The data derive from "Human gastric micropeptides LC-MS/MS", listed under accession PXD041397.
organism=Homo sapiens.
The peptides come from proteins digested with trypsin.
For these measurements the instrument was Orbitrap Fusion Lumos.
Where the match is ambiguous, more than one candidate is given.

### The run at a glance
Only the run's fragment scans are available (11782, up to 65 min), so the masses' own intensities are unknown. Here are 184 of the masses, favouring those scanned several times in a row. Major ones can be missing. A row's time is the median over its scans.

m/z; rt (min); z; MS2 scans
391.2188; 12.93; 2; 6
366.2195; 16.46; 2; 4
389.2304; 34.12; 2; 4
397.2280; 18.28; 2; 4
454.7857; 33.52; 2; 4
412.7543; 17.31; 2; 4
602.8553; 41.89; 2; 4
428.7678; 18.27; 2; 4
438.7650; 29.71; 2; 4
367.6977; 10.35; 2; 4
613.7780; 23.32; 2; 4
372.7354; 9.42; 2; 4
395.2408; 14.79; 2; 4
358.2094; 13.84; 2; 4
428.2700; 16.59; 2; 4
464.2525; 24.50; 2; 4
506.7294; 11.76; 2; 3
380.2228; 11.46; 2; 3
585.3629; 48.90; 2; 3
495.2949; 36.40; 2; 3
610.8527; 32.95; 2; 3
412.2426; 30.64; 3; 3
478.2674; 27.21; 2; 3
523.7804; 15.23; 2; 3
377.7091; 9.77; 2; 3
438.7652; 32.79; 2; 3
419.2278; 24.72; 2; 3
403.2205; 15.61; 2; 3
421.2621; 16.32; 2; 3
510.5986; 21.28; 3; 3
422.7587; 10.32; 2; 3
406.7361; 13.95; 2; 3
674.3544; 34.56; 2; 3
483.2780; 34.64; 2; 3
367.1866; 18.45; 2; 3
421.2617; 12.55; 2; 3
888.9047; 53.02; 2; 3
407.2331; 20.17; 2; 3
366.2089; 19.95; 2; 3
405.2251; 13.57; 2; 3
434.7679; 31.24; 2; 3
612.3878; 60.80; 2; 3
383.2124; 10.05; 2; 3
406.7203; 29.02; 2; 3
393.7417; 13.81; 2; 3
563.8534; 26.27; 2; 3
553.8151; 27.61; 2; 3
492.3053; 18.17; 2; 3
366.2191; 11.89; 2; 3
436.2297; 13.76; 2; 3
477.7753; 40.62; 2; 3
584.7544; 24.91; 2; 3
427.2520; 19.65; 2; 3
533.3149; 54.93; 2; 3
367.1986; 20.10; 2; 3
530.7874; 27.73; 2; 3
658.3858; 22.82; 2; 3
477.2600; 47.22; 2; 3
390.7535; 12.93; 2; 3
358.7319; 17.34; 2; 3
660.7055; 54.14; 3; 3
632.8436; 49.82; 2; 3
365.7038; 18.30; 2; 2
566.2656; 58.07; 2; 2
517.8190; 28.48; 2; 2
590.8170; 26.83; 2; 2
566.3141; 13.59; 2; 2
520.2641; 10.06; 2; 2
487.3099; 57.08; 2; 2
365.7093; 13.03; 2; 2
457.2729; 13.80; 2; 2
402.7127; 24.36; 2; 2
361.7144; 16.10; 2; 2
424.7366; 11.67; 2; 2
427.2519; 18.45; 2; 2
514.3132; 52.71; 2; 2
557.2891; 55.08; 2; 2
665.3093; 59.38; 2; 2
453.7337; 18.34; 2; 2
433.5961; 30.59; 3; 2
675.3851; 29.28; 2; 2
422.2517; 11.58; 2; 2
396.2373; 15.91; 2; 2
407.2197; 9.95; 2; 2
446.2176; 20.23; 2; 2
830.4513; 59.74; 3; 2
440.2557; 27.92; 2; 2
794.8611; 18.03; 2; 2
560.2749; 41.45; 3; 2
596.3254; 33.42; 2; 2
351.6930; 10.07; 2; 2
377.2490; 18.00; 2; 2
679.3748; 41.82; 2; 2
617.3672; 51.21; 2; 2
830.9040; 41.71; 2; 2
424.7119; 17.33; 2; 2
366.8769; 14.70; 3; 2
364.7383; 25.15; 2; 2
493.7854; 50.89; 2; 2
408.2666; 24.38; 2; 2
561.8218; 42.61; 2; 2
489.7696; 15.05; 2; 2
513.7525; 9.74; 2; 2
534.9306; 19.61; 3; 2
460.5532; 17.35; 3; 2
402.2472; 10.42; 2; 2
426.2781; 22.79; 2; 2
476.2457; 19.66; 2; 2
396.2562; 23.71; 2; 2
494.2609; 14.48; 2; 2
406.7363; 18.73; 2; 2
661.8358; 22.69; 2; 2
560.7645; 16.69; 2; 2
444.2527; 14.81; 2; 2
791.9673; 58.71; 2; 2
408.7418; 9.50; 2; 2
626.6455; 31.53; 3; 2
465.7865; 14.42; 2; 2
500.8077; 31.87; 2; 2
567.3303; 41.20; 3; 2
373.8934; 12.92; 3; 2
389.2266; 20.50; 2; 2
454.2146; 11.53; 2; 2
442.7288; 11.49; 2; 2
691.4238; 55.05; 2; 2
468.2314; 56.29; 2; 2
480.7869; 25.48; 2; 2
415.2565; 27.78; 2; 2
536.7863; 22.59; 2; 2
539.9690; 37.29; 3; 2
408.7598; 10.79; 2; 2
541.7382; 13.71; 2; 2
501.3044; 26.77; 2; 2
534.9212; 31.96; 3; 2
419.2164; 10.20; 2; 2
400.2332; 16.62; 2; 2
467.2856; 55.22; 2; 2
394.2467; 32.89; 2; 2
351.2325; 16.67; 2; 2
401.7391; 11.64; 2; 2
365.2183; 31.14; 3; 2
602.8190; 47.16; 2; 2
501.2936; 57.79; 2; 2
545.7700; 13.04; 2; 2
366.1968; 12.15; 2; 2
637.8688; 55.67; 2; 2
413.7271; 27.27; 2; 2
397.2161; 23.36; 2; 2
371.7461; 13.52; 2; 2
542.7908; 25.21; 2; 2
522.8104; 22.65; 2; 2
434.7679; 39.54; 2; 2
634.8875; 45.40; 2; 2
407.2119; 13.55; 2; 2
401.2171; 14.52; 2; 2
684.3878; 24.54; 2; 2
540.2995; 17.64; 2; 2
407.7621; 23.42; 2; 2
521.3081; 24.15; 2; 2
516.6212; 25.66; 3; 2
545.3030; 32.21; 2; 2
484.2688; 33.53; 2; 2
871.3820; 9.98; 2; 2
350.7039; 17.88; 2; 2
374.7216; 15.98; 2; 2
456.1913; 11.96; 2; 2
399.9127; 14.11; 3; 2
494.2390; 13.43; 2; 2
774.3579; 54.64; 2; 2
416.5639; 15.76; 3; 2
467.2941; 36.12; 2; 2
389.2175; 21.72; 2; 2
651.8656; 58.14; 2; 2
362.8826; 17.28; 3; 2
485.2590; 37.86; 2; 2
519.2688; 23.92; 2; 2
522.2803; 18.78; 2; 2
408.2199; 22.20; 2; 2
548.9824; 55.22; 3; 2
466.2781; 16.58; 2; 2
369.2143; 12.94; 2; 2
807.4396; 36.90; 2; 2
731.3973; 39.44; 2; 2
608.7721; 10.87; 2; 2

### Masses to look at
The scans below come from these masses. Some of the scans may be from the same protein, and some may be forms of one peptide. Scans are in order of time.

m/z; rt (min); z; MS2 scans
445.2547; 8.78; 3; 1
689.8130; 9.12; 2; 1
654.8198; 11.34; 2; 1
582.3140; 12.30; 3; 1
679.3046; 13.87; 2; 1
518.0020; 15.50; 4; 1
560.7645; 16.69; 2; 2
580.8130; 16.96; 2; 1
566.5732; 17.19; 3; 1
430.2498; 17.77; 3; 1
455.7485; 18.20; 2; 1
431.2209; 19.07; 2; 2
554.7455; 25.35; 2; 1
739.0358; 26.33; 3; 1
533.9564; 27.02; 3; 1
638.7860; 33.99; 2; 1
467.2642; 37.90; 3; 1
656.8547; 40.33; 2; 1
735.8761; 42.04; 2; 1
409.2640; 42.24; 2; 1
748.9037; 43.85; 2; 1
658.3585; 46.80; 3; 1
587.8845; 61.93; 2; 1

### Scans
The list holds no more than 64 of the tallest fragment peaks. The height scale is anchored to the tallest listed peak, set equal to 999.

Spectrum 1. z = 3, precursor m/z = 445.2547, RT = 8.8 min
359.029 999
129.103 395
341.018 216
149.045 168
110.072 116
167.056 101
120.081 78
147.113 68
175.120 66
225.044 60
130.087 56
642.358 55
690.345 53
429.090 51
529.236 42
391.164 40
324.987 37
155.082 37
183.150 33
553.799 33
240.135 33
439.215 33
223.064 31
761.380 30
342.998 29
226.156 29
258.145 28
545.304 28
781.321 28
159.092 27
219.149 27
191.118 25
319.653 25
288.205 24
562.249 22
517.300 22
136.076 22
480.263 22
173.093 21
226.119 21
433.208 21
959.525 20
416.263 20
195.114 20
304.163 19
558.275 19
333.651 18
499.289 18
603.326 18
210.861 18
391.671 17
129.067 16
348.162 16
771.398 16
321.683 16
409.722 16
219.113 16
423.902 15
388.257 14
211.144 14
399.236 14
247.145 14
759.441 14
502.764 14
Fragment ions: Imm-F at 120.081 | y1-H2O at 129.103 | y1-NH3 at 130.087 | y1 at 147.113 | b2-NH3 at 211.144 | y2-NH3 at 258.145 | y3 at 388.257 | y8^2 at 480.263 | y4-H2O at 499.289 | y4 at 517.300 | y9^2 at 553.799 | y6 at 759.441 | y8 at 959.525
Proposed sequence: KVFAENKEIQK
Assignment confidence: 0.90

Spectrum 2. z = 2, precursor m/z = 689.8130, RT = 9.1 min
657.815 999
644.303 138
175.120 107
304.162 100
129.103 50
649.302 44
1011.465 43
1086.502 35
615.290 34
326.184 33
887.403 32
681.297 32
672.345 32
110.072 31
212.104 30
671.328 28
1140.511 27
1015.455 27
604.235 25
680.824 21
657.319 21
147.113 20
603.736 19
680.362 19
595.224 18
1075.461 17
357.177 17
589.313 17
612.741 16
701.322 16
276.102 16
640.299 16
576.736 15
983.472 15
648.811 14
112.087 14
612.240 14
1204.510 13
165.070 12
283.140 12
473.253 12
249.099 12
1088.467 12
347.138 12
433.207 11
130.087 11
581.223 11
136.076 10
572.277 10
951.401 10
Fragment ions: Imm-R-NH3 at 112.087 | y1 at 175.120 | b2-CH4SO at 212.104 | b2 at 276.102 | b3-CH4SO at 283.140 | y2 at 304.162 | b3 at 347.138 | y3 at 433.207 | y4-NH3 at 572.277 | y4 at 589.313 | precursor-CH4SO^2 at 657.815 | precursor-NH3^2 at 681.297 | y5-NH3 at 701.322 | y6-NH3 at 887.403 | b8-CH4SO at 1011.465 | y7-NH3 at 1015.455 | b8 at 1075.461 | y8-NH3 at 1086.502 | b9-CH4SO at 1140.511 | b9 at 1204.510
Proposed sequence: M[+15.9949]QAQWEREER
Assignment confidence: 0.99

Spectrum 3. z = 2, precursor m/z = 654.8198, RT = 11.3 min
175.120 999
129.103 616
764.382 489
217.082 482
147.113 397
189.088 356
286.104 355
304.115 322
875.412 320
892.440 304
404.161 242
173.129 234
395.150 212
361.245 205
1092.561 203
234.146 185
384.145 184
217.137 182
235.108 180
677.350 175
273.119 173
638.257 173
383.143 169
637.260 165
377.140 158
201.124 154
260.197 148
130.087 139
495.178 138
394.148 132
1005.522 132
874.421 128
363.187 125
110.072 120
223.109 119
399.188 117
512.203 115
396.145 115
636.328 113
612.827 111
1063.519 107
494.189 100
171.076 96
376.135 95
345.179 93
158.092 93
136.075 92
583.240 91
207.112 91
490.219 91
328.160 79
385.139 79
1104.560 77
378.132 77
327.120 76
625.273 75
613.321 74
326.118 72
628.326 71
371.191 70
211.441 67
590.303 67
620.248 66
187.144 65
Fragment ions: y1-H2O at 129.103 | y1-NH3 at 130.087 | y1 at 147.113 | a2 at 189.088 | b2 at 217.082 | y2 at 234.146 | b3-H2O at 286.104 | b3 at 304.115 | y3-H2O at 345.179 | y3 at 363.187 | b4-H2O at 399.188 | y6 at 677.350 | y7 at 764.382 | y8-H2O at 874.421 | y8-NH3 at 875.412 | y8 at 892.440 | y9 at 1005.522 | y10 at 1092.561
Proposed sequence: SESLQSSNIESK
Assignment confidence: 0.99

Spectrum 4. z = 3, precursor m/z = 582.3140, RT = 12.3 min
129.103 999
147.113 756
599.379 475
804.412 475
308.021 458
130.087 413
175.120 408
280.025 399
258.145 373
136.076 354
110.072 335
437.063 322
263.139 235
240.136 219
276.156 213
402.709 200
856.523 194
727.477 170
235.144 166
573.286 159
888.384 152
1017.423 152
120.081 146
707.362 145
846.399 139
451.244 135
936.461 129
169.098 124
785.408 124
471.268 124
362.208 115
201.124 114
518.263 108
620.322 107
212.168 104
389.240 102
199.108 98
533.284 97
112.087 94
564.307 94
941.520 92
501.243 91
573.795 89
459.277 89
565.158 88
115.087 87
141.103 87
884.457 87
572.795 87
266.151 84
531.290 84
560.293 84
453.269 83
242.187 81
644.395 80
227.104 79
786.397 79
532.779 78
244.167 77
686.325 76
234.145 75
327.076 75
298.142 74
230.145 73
Fragment ions: Imm-H at 110.072 | y1-H2O at 129.103 | y1-NH3 at 130.087 | y1 at 147.113 | y4-NH3^2 at 201.124 | y2 at 234.145 | int APA at 240.136 | b2 at 242.187 | y5-H2O^2 at 258.145 | int PPA at 266.151 | int PAE at 298.142 | y8^2 at 402.709 | b4-NH3 at 459.277 | b9^2 at 471.268 | y5 at 533.284 | y6 at 620.322 | b6 at 644.395 | y7 at 707.362 | y8-H2O at 786.397 | y8 at 804.412 | b9 at 941.520
Proposed sequence: LKHPPAPAEPSSDLASK
Assignment confidence: 0.99

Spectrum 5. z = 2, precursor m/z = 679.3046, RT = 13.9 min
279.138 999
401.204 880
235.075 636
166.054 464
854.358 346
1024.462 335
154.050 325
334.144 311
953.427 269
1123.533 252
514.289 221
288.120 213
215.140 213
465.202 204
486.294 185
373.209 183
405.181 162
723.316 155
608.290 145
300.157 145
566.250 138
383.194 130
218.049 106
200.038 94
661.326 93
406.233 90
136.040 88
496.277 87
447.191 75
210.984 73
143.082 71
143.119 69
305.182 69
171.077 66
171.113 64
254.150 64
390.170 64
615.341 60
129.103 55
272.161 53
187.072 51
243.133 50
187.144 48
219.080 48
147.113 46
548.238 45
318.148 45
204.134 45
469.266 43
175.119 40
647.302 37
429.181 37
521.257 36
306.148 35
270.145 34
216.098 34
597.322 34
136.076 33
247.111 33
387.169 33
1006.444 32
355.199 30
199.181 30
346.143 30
Fragment ions: y1-H2O at 129.103 | y1 at 147.113 | b2-CH4SO at 171.077 | y2 at 204.134 | b2 at 235.075 | b3-CH4SO at 270.145 | y3 at 305.182 | a3 at 306.148 | int M[+15.9949]VA at 318.148 | b3 at 334.144 | int VMD at 346.143 | b4-H2O at 387.169 | b4 at 405.181 | y4 at 406.233 | y5 at 521.257 | y6 at 608.290 | precursor-CH4SO^2 at 647.302 | y7 at 723.316 | y8 at 854.358 | y9 at 953.427 | y10-H2O at 1006.444 | y10 at 1024.462 | y11 at 1123.533
Proposed sequence: SM[+15.9949]VAVMDSDTTGK
Assignment confidence: 0.99

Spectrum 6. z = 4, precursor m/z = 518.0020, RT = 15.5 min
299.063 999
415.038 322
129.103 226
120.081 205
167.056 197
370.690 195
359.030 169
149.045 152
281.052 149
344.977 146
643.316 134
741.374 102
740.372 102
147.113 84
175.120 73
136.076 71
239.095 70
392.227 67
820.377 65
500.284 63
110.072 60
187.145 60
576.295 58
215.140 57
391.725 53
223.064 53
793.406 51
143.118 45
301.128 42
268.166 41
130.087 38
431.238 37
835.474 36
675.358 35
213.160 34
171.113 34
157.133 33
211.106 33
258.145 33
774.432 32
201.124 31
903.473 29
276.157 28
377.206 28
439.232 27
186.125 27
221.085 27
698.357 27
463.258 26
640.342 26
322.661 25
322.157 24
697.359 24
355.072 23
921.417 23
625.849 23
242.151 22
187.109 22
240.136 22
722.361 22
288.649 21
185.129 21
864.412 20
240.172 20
Fragment ions: Imm-H at 110.072 | Imm-F at 120.081 | Imm-Y at 136.076 | y1 at 175.120 | y4^2 at 288.649 | y3 at 439.232 | y4 at 576.295 | y5 at 675.358 | y6 at 774.432 | y7 at 903.473
Proposed sequence: FGKEEM[+15.9949]QSNVEVVHTYR
Assignment confidence: 0.90

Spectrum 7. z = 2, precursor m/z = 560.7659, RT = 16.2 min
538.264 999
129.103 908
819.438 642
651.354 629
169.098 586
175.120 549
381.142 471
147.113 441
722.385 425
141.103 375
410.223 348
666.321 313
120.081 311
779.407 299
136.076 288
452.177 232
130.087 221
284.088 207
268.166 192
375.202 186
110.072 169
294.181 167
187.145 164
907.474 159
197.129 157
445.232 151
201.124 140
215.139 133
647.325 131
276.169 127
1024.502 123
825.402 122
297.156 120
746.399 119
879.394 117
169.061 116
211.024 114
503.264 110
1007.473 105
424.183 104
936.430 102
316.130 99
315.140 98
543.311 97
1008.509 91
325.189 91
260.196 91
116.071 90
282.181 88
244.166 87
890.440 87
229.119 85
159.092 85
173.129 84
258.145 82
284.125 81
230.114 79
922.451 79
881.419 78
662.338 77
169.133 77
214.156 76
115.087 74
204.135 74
Fragment ions: Imm-Y at 136.076 | b2-H2O at 169.061 | y1 at 175.120 | int PAI at 282.181 | b3-H2O at 284.088 | int DPA at 284.125 | y3 at 375.202 | b4-H2O at 381.142 | y7^2 at 410.223 | b5-H2O at 452.177 | y4 at 538.264 | y5 at 651.354 | y6 at 722.385 | y7 at 819.438
Proposed sequence: EGDPAIYAER
Assignment confidence: 0.90

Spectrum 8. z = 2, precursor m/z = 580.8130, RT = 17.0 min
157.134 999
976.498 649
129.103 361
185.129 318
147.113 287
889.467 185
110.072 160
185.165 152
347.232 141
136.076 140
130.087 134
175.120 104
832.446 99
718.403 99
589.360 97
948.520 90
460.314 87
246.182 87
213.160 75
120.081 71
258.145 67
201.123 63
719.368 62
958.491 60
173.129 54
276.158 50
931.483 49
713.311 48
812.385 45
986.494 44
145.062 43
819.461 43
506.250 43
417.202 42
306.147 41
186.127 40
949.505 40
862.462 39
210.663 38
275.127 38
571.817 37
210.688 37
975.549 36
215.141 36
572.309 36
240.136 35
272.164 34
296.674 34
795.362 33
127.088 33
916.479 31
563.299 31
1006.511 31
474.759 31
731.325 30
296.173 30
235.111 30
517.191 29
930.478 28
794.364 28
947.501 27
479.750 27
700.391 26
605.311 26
Fragment ions: y1-H2O at 129.103 | y1-NH3 at 130.087 | int SG at 145.062 | y1 at 147.113 | a2 at 157.134 | int LS-CO at 173.129 | b2 at 185.129 | int LS at 201.123 | int LT at 215.141 | int LSG-H2O at 240.136 | y2 at 246.182 | int LSG at 258.145 | b3 at 272.164 | y3 at 347.232 | y4 at 460.314 | y9-H2O^2 at 479.750 | precursor-H2O^2 at 571.817 | precursor-NH3^2 at 572.309 | y5 at 589.360 | y6-H2O at 700.391 | y6 at 718.403 | y7 at 832.446 | y8 at 889.467 | y9-H2O at 958.491 | y9 at 976.498
Proposed sequence: ALSGNEELTVK
Assignment confidence: 0.99

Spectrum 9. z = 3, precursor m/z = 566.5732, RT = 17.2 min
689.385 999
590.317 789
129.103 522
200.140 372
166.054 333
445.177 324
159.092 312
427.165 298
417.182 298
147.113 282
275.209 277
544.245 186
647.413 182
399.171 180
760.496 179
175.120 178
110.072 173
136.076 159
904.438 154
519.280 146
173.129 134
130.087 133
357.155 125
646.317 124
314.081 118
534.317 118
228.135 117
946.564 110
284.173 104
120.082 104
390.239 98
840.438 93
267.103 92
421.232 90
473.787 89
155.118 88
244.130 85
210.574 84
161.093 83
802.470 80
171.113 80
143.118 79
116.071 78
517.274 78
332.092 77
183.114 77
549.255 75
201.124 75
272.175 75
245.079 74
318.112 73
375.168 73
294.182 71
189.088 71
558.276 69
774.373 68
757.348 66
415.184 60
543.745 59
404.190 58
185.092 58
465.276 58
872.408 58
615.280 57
Fragment ions: Imm-H at 110.072 | Imm-F at 120.082 | y1 at 166.054 | y2 at 267.103 | b10^2 at 543.745 | b5 at 615.280
Proposed sequence: SKDHFGLEGDEESTM[+15.9949]
Assignment confidence: 0.55
Not ruled out: something unlisted, probability 0.45

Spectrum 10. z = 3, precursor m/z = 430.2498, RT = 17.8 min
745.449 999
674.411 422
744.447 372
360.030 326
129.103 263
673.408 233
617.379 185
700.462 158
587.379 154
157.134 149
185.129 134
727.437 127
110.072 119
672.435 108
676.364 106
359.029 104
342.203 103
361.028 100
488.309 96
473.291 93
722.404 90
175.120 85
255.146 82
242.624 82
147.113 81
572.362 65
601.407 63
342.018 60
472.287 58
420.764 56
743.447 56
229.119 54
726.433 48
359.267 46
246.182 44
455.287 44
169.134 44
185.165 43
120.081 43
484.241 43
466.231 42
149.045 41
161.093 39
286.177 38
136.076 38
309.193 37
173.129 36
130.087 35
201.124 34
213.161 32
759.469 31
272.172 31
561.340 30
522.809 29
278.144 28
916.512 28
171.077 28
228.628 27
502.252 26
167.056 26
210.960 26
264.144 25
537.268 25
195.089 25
Fragment ions: y1-H2O at 129.103 | y1-NH3 at 130.087 | y1 at 147.113 | a2 at 173.129 | b2 at 201.124 | y2 at 246.182 | y3 at 359.267 | b5-H2O at 484.241 | y4 at 488.309 | b5 at 502.252 | y5 at 587.379 | y6 at 700.462
Proposed sequence: LSATESIVEIVK
Assignment confidence: 0.90

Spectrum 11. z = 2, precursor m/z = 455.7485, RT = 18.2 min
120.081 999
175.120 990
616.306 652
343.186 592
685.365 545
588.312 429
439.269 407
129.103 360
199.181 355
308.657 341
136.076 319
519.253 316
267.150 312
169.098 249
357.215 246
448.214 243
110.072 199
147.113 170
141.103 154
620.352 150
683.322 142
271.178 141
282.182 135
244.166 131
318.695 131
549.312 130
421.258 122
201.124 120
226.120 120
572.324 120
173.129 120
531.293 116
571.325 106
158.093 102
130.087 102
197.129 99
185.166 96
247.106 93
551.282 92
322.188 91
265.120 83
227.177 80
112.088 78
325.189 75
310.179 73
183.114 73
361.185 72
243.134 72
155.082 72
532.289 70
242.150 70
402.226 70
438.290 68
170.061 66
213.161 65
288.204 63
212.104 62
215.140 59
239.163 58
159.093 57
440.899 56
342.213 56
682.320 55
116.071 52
Fragment ions: Imm-H at 110.072 | Imm-R-NH3 at 112.088 | y1-NH3 at 158.093 | y1 at 175.120 | b3 at 357.215 | y5 at 683.322
Proposed sequence: KVEHNQR
Assignment confidence: 0.80
Not ruled out: something unlisted, probability 0.20

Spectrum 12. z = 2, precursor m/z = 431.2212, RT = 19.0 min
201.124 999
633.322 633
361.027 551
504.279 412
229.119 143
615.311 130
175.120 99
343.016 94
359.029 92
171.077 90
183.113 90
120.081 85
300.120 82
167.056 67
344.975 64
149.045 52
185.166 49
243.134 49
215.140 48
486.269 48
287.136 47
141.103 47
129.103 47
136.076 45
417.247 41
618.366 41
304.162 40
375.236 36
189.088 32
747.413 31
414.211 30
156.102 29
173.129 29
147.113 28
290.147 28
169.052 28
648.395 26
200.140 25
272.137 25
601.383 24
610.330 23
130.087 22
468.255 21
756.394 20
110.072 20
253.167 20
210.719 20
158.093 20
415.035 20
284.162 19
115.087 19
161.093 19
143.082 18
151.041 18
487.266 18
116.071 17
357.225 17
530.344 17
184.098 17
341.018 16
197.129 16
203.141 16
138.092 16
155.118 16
Fragment ions: y1-NH3 at 158.093 | y1 at 175.120 | a2 at 201.124 | int LE-CO at 215.140 | b2 at 229.119 | int LE at 243.134 | y3-H2O at 357.225 | y3 at 375.236 | y4-H2O at 486.269 | y4 at 504.279 | y5-H2O at 615.311 | y5 at 633.322
Proposed sequence: DLEESIR
Assignment confidence: 0.40
Not ruled out: DLEESLR, probability 0.40; something unlisted, probability 0.20
These differ only by I and L, which have the same mass.

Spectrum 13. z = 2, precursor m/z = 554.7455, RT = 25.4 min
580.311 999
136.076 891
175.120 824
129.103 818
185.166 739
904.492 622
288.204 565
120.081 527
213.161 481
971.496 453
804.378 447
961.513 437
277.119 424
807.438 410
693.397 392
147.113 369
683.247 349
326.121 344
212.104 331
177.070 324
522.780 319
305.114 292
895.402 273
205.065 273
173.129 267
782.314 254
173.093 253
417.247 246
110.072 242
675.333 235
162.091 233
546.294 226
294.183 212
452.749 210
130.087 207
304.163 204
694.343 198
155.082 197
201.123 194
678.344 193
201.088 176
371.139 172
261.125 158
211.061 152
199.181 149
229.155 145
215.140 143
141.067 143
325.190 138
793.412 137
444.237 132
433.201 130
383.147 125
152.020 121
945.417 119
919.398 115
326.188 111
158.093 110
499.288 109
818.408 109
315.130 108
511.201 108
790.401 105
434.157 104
Fragment ions: Imm-Y at 136.076 | y1-NH3 at 158.093 | a1 at 162.091 | y1 at 175.120 | a2 at 277.119 | y2 at 304.163 | b2 at 305.114 | y3 at 433.201 | b3 at 434.157 | y4 at 546.294 | y5 at 675.333 | y6 at 804.378 | y7 at 919.398
Proposed sequence: [+26.0157]-YDEELEER
Assignment confidence: 0.85
Not ruled out: something unlisted, probability 0.15

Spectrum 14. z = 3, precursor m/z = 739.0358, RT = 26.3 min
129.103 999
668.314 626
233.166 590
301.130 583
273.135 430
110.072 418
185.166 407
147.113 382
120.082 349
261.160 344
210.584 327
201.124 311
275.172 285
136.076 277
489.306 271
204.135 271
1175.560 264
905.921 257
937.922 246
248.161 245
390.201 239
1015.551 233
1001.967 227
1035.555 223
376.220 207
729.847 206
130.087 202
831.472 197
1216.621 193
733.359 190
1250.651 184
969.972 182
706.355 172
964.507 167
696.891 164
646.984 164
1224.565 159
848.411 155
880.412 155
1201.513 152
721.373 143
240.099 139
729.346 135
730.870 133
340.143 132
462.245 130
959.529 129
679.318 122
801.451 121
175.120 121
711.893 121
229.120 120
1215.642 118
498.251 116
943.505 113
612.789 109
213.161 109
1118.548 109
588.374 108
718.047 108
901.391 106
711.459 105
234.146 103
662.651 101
Fragment ions: Imm-F at 120.082 | y1-H2O at 129.103 | y1-NH3 at 130.087 | y1 at 147.113 | a2 at 185.166 | y2 at 204.135 | b2 at 213.161 | y3 at 261.160 | int FTRG at 462.245 | y10^2 at 498.251 | y13^2 at 612.789 | y19^3 at 668.314 | y15^2 at 733.359 | y17-CH4SO^2 at 848.411 | y17^2 at 880.412 | y18-CH4SO^2 at 905.921 | y18^2 at 937.922 | y19-CH4SO^2 at 969.972 | y19^2 at 1001.967 | y13 at 1224.565
Proposed sequence: VIKDFM[+15.9949]IQGGDFTRGDGTGGK
Assignment confidence: 0.99

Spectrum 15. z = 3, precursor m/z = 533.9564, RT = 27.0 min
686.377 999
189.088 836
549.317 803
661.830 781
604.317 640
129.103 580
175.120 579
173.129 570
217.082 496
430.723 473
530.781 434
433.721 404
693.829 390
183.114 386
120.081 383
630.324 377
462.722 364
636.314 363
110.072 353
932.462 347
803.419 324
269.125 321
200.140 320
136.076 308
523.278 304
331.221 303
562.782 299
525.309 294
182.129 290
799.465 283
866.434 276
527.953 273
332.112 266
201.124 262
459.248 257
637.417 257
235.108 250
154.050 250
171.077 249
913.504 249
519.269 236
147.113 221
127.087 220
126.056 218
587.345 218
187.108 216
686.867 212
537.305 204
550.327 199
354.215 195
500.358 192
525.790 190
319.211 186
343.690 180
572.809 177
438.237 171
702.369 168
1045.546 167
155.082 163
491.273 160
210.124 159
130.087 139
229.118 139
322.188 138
Fragment ions: Imm-H at 110.072 | Imm-F at 120.081 | y1 at 175.120 | a2 at 200.140 | b2-H2O at 210.124 | y2 at 322.188 | b4-H2O at 438.237 | y3 at 459.248 | y12^3 at 491.273 | y8^2 at 523.278 | precursor-H2O^3 at 527.953 | b5-H2O at 537.305 | y9^2 at 572.809 | y4 at 587.345 | y10^2 at 630.324 | y11^2 at 686.867 | y5 at 702.369 | y6 at 803.419 | y7 at 932.462 | y8 at 1045.546
Proposed sequence: QVIDVLETDKHFR
Assignment confidence: 0.99

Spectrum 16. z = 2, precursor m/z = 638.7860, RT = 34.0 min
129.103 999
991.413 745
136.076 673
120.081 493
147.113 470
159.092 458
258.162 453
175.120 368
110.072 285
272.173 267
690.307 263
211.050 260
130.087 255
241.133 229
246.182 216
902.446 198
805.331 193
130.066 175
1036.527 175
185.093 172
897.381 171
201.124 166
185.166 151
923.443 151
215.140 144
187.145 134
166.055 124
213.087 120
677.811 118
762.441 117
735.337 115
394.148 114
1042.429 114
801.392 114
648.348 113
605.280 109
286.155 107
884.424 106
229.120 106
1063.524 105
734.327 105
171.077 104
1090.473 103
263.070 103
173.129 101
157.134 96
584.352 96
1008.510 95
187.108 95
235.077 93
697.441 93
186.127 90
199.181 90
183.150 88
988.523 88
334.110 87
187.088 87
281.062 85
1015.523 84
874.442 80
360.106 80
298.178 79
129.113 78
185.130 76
Fragment ions: Imm-R at 129.113 | Imm-W at 159.092 | y1 at 175.120 | a2 at 258.162 | b2 at 286.155 | y5 at 690.307 | y6 at 805.331 | y7 at 991.413 | y8 at 1090.473
Proposed sequence: WVWDQEEER
Assignment confidence: 0.99

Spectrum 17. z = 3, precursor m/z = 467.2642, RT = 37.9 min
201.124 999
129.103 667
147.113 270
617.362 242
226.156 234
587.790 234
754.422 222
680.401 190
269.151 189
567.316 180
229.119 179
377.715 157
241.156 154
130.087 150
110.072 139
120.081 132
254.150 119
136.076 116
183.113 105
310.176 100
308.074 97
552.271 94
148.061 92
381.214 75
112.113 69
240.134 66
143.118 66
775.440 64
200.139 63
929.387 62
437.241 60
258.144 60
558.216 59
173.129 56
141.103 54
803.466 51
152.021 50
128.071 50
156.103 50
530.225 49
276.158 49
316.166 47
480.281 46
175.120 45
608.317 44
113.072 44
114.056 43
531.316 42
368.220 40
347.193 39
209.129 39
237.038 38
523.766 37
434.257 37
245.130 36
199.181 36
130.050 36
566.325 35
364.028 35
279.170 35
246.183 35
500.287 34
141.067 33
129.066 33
Fragment ions: a1 at 112.113 | Imm-F at 120.081 | y1-H2O at 130.050 | y1 at 148.061 | a2 at 241.156 | y2-H2O at 258.144 | b2 at 269.151 | y2 at 276.158 | y3 at 347.193 | b3 at 368.220 | y5 at 531.316 | y10^2 at 566.325 | y7 at 775.440
Proposed sequence: [+26.0157]-IEVEKPFAIAKE
Assignment confidence: 0.35
Not ruled out: something unlisted, probability 0.65

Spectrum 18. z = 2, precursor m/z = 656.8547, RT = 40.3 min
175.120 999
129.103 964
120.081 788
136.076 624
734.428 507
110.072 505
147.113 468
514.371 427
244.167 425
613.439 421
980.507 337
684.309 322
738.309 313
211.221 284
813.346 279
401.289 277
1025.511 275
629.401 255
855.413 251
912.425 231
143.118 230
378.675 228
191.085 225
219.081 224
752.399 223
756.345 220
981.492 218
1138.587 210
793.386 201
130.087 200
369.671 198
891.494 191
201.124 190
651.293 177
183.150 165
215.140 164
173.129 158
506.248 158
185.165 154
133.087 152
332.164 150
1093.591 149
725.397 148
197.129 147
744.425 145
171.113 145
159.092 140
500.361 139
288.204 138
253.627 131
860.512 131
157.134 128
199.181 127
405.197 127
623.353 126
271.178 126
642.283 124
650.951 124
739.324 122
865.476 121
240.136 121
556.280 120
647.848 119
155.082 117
Fragment ions: Imm-F at 120.081 | y1 at 175.120 | y2-NH3 at 271.178 | y2 at 288.204 | y3 at 401.289 | y4 at 500.361 | y5 at 629.401 | precursor-H2O^2 at 647.848 | b6 at 684.309 | y6 at 744.425 | b7 at 813.346 | y7 at 891.494 | b8 at 912.425 | b9 at 1025.511 | b10 at 1138.587
Proposed sequence: [-17.0265]-QPGRFDEVLIR
Assignment confidence: 0.99

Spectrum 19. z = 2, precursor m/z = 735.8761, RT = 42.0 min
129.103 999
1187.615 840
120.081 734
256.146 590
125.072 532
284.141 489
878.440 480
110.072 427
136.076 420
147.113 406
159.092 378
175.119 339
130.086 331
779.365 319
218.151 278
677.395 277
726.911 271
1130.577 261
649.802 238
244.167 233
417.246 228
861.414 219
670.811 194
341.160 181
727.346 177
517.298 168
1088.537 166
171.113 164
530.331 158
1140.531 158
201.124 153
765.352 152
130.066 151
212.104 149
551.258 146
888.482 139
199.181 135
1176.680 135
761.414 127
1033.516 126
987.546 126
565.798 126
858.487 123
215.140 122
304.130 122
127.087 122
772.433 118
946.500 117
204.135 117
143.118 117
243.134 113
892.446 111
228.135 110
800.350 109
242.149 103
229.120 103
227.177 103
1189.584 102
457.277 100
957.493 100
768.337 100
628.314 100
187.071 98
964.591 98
Fragment ions: y1-H2O at 129.103 | y1-NH3 at 130.086 | y1 at 147.113 | Imm-W at 159.092 | y2-NH3 at 201.124 | y2 at 218.151 | a2 at 256.146 | b2 at 284.141 | b3 at 341.160 | y5 at 517.298 | y11^2 at 565.798 | precursor-NH3^2 at 727.346 | y7 at 761.414 | y9 at 946.500 | y10 at 1033.516 | y11 at 1130.577 | b11 at 1140.531 | y12 at 1187.615
Proposed sequence: PWGPSGQLMGEIAK
Assignment confidence: 0.99

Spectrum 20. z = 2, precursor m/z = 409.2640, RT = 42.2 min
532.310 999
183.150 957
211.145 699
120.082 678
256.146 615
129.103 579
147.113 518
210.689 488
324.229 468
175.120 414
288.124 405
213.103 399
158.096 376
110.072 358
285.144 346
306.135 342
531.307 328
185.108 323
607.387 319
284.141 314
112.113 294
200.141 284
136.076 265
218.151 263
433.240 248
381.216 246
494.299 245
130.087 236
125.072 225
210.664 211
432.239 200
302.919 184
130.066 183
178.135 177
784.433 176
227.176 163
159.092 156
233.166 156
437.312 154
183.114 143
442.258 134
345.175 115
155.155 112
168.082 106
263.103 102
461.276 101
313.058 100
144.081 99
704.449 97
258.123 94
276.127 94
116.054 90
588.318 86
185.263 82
Fragment ions: a1 at 112.113 | y1-H2O at 129.103 | y1-NH3 at 130.087 | Imm-Y at 136.076 | y1 at 147.113 | a2 at 183.150 | y2-H2O at 200.141 | b2 at 211.145 | y2 at 218.151 | b3 at 324.229 | y3 at 381.216 | b4 at 437.312 | int AILY at 461.276 | y4 at 494.299 | y5 at 607.387
Proposed sequence: [+26.0157]-LAILYAK
Assignment confidence: 0.90

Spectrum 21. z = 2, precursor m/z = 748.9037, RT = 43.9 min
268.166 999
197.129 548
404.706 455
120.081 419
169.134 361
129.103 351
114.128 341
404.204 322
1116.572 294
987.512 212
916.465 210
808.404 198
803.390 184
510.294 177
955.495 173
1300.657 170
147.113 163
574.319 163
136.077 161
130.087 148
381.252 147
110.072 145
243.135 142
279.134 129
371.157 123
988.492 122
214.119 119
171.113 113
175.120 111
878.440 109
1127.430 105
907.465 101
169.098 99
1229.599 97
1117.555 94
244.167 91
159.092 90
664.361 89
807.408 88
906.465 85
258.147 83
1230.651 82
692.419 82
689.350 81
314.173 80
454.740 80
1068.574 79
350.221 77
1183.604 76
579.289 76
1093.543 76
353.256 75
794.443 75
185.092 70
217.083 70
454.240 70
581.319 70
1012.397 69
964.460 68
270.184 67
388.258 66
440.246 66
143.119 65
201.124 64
Fragment ions: y1-H2O at 129.103 | y1-NH3 at 130.087 | y1 at 147.113 | a2 at 169.134 | b2 at 197.129 | int IE at 243.135 | y2-NH3 at 258.147 | b3 at 268.166 | int AIE at 314.173 | a4 at 353.256 | b4 at 381.252 | y3 at 388.258 | b5 at 510.294 | y5 at 574.319 | b6 at 581.319 | y6 at 689.350 | y7 at 803.390 | b9-NH3 at 906.465 | y8 at 916.465 | y9 at 987.512 | y10 at 1116.572 | y12 at 1300.657
Proposed sequence: [+26.0157]-VAAIEALNDGELQK
Assignment confidence: 0.85
Not ruled out: something unlisted, probability 0.15

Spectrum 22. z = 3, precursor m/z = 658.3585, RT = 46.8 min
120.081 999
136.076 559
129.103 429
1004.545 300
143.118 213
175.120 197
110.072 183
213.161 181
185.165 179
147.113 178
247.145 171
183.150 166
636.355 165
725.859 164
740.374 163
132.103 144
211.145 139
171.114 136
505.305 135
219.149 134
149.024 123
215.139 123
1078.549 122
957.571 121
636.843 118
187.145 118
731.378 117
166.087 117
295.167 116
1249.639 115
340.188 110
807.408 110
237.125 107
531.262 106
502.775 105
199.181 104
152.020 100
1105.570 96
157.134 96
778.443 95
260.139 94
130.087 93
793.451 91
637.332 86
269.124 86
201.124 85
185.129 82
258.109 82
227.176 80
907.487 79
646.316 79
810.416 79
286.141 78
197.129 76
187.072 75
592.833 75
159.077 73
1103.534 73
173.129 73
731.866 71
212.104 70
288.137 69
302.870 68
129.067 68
Fragment ions: Imm-F at 120.081 | y1 at 132.103 | Imm-Y at 136.076 | int PGN at 269.124 | y2 at 295.167 | y4 at 505.305 | b10-NH3^2 at 531.262 | b7 at 810.416
Proposed sequence: TKQFGTFPGNYVKPLYL
Assignment confidence: 0.90

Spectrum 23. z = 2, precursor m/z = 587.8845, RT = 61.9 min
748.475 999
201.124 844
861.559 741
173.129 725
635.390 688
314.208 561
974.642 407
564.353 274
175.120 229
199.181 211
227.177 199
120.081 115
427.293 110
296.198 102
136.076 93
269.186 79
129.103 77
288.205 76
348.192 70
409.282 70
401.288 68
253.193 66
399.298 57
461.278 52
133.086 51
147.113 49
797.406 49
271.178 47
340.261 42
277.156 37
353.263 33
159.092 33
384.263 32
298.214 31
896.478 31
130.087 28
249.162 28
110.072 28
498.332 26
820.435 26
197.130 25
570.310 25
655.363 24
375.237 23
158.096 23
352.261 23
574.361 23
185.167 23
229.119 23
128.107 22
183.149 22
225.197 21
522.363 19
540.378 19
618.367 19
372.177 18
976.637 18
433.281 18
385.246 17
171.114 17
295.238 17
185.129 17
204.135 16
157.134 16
Fragment ions: Imm-Y at 136.076 | int LA-CO at 157.134 | a2 at 173.129 | y1 at 175.120 | int LA at 185.129 | int LL-CO at 199.181 | b2 at 201.124 | int LL at 227.177 | int YL-CO at 249.162 | y2-NH3 at 271.178 | int YL at 277.156 | y2 at 288.205 | b3-H2O at 296.198 | int LLA at 298.214 | b3 at 314.208 | int LLL at 340.261 | int LAY at 348.192 | y3-NH3 at 384.263 | a4 at 399.298 | y3 at 401.288 | b4-H2O at 409.282 | b4 at 427.293 | int LLAY at 461.278 | b5-H2O at 522.363 | b5 at 540.378 | y4 at 564.353 | y5-NH3 at 618.367 | y5 at 635.390 | y6 at 748.475 | y7 at 861.559 | y8 at 974.642
Proposed sequence: SLLLLAYLIR
Assignment confidence: 0.99

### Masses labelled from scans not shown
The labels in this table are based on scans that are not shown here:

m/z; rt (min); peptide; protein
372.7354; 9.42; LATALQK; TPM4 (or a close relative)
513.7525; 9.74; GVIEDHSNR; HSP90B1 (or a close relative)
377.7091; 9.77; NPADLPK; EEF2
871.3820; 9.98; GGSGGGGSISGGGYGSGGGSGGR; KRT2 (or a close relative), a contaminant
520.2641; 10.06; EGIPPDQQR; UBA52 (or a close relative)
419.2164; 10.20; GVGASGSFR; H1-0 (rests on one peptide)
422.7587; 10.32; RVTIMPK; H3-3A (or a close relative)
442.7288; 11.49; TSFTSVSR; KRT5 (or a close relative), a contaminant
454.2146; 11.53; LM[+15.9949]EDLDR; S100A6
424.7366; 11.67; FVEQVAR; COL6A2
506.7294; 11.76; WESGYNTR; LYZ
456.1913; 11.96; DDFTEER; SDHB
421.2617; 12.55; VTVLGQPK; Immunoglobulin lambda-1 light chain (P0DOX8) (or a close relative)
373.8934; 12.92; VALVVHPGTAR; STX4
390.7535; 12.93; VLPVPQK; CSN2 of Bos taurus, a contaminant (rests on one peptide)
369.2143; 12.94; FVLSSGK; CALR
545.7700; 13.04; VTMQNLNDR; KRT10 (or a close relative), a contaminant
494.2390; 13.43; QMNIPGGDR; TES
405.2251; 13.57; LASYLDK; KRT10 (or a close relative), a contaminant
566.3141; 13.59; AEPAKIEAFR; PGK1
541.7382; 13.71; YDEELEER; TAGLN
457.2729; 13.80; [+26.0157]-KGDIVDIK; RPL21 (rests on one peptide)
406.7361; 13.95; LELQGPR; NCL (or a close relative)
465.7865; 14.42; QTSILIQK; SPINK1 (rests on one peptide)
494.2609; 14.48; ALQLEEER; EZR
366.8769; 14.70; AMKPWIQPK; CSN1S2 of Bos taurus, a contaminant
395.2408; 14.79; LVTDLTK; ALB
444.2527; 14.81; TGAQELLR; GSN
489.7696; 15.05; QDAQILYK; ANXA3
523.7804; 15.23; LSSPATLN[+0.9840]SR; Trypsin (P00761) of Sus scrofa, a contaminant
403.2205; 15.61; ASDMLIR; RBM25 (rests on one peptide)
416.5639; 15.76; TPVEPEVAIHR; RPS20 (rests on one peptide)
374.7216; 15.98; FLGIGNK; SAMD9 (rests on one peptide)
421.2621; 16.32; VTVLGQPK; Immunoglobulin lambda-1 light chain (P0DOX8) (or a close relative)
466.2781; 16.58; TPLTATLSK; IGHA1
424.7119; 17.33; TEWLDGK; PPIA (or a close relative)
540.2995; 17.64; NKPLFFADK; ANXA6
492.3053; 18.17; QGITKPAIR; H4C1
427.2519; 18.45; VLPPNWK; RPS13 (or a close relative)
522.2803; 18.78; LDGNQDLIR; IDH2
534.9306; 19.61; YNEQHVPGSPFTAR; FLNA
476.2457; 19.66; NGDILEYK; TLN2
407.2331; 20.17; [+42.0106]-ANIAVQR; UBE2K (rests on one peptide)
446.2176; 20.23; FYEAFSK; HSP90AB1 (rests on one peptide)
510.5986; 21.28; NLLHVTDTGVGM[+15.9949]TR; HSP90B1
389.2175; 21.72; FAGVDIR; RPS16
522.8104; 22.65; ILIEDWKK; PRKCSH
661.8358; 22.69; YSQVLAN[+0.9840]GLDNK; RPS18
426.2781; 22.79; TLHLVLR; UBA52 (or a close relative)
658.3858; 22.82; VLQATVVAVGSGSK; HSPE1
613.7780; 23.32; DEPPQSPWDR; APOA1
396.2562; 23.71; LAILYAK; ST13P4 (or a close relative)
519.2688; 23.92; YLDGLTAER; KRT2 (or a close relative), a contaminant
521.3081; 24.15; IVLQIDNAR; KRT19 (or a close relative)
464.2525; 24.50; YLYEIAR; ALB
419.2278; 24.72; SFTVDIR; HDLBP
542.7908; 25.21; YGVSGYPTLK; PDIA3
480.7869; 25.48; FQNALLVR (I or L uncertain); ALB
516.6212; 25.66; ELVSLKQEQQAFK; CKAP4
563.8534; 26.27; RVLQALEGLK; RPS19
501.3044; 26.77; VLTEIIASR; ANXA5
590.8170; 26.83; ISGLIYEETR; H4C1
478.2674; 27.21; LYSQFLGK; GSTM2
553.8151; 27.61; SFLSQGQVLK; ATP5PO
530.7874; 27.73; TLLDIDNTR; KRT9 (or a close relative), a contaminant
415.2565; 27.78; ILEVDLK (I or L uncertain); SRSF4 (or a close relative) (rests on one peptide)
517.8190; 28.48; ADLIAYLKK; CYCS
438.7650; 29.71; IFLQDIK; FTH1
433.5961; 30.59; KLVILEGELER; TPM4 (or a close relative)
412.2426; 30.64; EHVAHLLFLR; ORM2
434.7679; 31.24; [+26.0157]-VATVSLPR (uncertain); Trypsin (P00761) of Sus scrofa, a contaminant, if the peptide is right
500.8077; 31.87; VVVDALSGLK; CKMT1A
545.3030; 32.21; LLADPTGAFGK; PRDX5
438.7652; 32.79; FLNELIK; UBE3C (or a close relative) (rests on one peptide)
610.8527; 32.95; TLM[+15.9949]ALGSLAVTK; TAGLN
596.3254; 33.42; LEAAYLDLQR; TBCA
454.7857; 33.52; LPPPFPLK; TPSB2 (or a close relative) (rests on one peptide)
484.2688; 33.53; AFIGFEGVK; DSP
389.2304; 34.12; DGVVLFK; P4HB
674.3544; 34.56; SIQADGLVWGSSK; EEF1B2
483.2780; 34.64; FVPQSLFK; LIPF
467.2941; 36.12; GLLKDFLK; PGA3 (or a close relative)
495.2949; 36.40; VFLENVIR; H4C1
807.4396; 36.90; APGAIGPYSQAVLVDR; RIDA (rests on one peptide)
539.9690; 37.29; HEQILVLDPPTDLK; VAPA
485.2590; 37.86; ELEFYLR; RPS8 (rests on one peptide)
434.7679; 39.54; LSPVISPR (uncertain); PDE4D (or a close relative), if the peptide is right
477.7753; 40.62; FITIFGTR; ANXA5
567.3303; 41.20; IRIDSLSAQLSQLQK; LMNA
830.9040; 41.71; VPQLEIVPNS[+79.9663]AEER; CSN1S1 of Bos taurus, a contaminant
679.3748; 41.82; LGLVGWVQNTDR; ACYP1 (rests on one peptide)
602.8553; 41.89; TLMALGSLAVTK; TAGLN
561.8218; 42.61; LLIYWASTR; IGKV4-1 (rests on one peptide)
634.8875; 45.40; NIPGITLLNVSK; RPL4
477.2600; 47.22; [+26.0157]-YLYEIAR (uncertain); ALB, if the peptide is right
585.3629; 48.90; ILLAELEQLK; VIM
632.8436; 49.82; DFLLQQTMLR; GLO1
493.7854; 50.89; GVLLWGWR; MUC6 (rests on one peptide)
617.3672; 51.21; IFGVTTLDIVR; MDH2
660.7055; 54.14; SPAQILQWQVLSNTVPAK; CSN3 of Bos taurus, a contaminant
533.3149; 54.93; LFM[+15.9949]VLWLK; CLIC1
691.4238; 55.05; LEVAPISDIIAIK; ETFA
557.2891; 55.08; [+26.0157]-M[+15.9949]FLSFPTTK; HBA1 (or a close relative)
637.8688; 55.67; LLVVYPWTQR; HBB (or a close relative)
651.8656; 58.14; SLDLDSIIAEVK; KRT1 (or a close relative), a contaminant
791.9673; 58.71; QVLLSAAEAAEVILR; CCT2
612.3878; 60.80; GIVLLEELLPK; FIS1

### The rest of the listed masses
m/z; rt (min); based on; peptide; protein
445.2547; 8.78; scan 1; KVFAENKEIQK; AGR2
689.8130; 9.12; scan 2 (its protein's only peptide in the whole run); M[+15.9949]QAQWEREER; SAFB (rests on one peptide)
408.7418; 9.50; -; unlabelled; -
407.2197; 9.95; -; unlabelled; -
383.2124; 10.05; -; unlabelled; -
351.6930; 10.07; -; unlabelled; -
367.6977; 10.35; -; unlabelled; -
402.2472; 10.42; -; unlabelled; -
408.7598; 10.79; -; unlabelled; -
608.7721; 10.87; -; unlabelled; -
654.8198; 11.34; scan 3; SESLQSSNIESK; LMO7
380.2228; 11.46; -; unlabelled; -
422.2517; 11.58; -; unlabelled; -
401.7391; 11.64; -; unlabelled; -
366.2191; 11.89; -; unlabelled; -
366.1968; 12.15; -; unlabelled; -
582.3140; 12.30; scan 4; LKHPPAPAEPSSDLASK; RRBP1
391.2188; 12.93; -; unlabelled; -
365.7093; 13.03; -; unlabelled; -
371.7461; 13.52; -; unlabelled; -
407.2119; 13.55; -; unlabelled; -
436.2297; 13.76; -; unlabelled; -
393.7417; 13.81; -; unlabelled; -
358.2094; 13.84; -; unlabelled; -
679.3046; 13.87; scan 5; SM[+15.9949]VAVMDSDTTGK; CAPNS1
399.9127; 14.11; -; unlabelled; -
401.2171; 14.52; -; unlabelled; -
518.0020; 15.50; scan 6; FGKEEM[+15.9949]QSNVEVVHTYR; NDRG1
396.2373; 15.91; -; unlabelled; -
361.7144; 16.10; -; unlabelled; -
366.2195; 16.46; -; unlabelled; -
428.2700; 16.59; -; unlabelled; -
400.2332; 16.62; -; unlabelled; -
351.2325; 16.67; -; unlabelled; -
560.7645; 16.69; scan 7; EGDPAIYAER; TES
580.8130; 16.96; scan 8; ALSGNEELTVK; HSP90B1
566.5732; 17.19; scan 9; SKDHFGLEGDEESTM[+15.9949] (uncertain); TLN1, if the peptide is right
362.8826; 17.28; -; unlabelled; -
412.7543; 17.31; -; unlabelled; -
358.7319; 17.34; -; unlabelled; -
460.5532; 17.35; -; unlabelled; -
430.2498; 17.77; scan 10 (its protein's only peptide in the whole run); LSATESIVEIVK; EIF4G3 (rests on one peptide)
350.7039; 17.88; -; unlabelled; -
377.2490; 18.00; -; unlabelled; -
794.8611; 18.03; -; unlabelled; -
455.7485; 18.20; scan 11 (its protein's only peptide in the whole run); KVEHNQR (uncertain); CYP2A13 (or a close relative), if the peptide is right (rests on one peptide)
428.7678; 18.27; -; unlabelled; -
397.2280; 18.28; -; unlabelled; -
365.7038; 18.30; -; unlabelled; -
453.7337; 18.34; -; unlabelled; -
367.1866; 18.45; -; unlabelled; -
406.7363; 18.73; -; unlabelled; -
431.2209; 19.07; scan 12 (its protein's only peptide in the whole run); DLEESIR (I or L uncertain); SLFN13 (or a close relative) (rests on one peptide)
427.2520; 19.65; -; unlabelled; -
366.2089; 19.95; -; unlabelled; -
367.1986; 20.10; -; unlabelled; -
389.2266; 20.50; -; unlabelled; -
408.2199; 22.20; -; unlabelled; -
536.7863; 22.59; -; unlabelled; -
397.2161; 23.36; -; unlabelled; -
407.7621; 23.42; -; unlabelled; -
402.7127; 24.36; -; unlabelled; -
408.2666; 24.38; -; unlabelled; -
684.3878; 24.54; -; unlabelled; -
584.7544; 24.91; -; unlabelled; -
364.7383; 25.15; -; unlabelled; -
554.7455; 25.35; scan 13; [+26.0157]-YDEELEER; TAGLN
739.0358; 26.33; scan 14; VIKDFM[+15.9949]IQGGDFTRGDGTGGK; PPIB
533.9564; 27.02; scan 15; QVIDVLETDKHFR; NUCB2
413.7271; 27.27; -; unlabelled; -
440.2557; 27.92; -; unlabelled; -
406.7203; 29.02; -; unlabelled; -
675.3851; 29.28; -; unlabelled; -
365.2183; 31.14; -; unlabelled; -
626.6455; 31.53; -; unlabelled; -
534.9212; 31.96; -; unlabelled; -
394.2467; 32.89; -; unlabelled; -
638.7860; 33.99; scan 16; WVWDQEEER; LMO7
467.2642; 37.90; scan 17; [+26.0157]-IEVEKPFAIAKE (only a guess); PPIB, if the peptide is right
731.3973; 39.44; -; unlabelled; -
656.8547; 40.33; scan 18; [-17.0265]-QPGRFDEVLIR; MYO1C
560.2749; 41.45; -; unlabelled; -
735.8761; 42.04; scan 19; PWGPSGQLMGEIAK; CLINT1
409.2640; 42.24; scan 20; [+26.0157]-LAILYAK; ST13P4 (or a close relative)
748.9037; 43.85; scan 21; [+26.0157]-VAAIEALNDGELQK; ST13P4 (or a close relative)
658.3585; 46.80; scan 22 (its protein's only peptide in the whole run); TKQFGTFPGNYVKPLYL; SORBS1 (rests on one peptide)
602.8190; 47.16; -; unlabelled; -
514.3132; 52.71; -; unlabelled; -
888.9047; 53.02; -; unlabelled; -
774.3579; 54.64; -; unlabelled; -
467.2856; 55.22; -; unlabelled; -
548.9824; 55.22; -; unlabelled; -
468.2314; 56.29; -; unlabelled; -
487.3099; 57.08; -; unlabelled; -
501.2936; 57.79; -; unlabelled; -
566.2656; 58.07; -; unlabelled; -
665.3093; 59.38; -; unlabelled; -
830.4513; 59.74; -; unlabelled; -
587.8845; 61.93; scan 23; SLLLLAYLIR; CLINT1

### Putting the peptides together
- Scans 3 and 16: 2 peptides of LIM domain only protein 7 (LMO7, Q8WWI1). These scans cover residues 1157-1168 and 1223-1231 of its 1683 residues.
- Scans 19 and 23: 2 peptides of Clathrin interactor 1 (CLINT1, Q14677). These scans cover residues 36-49 and 82-91 of its 625 residues.
- Scans 20 and 21: 2 peptides of Putative protein FAM10A4 (ST13P4, Q8IZP2). These scans cover residues 115-128 and 143-149 of its 240 residues. Each could also come from a close relative.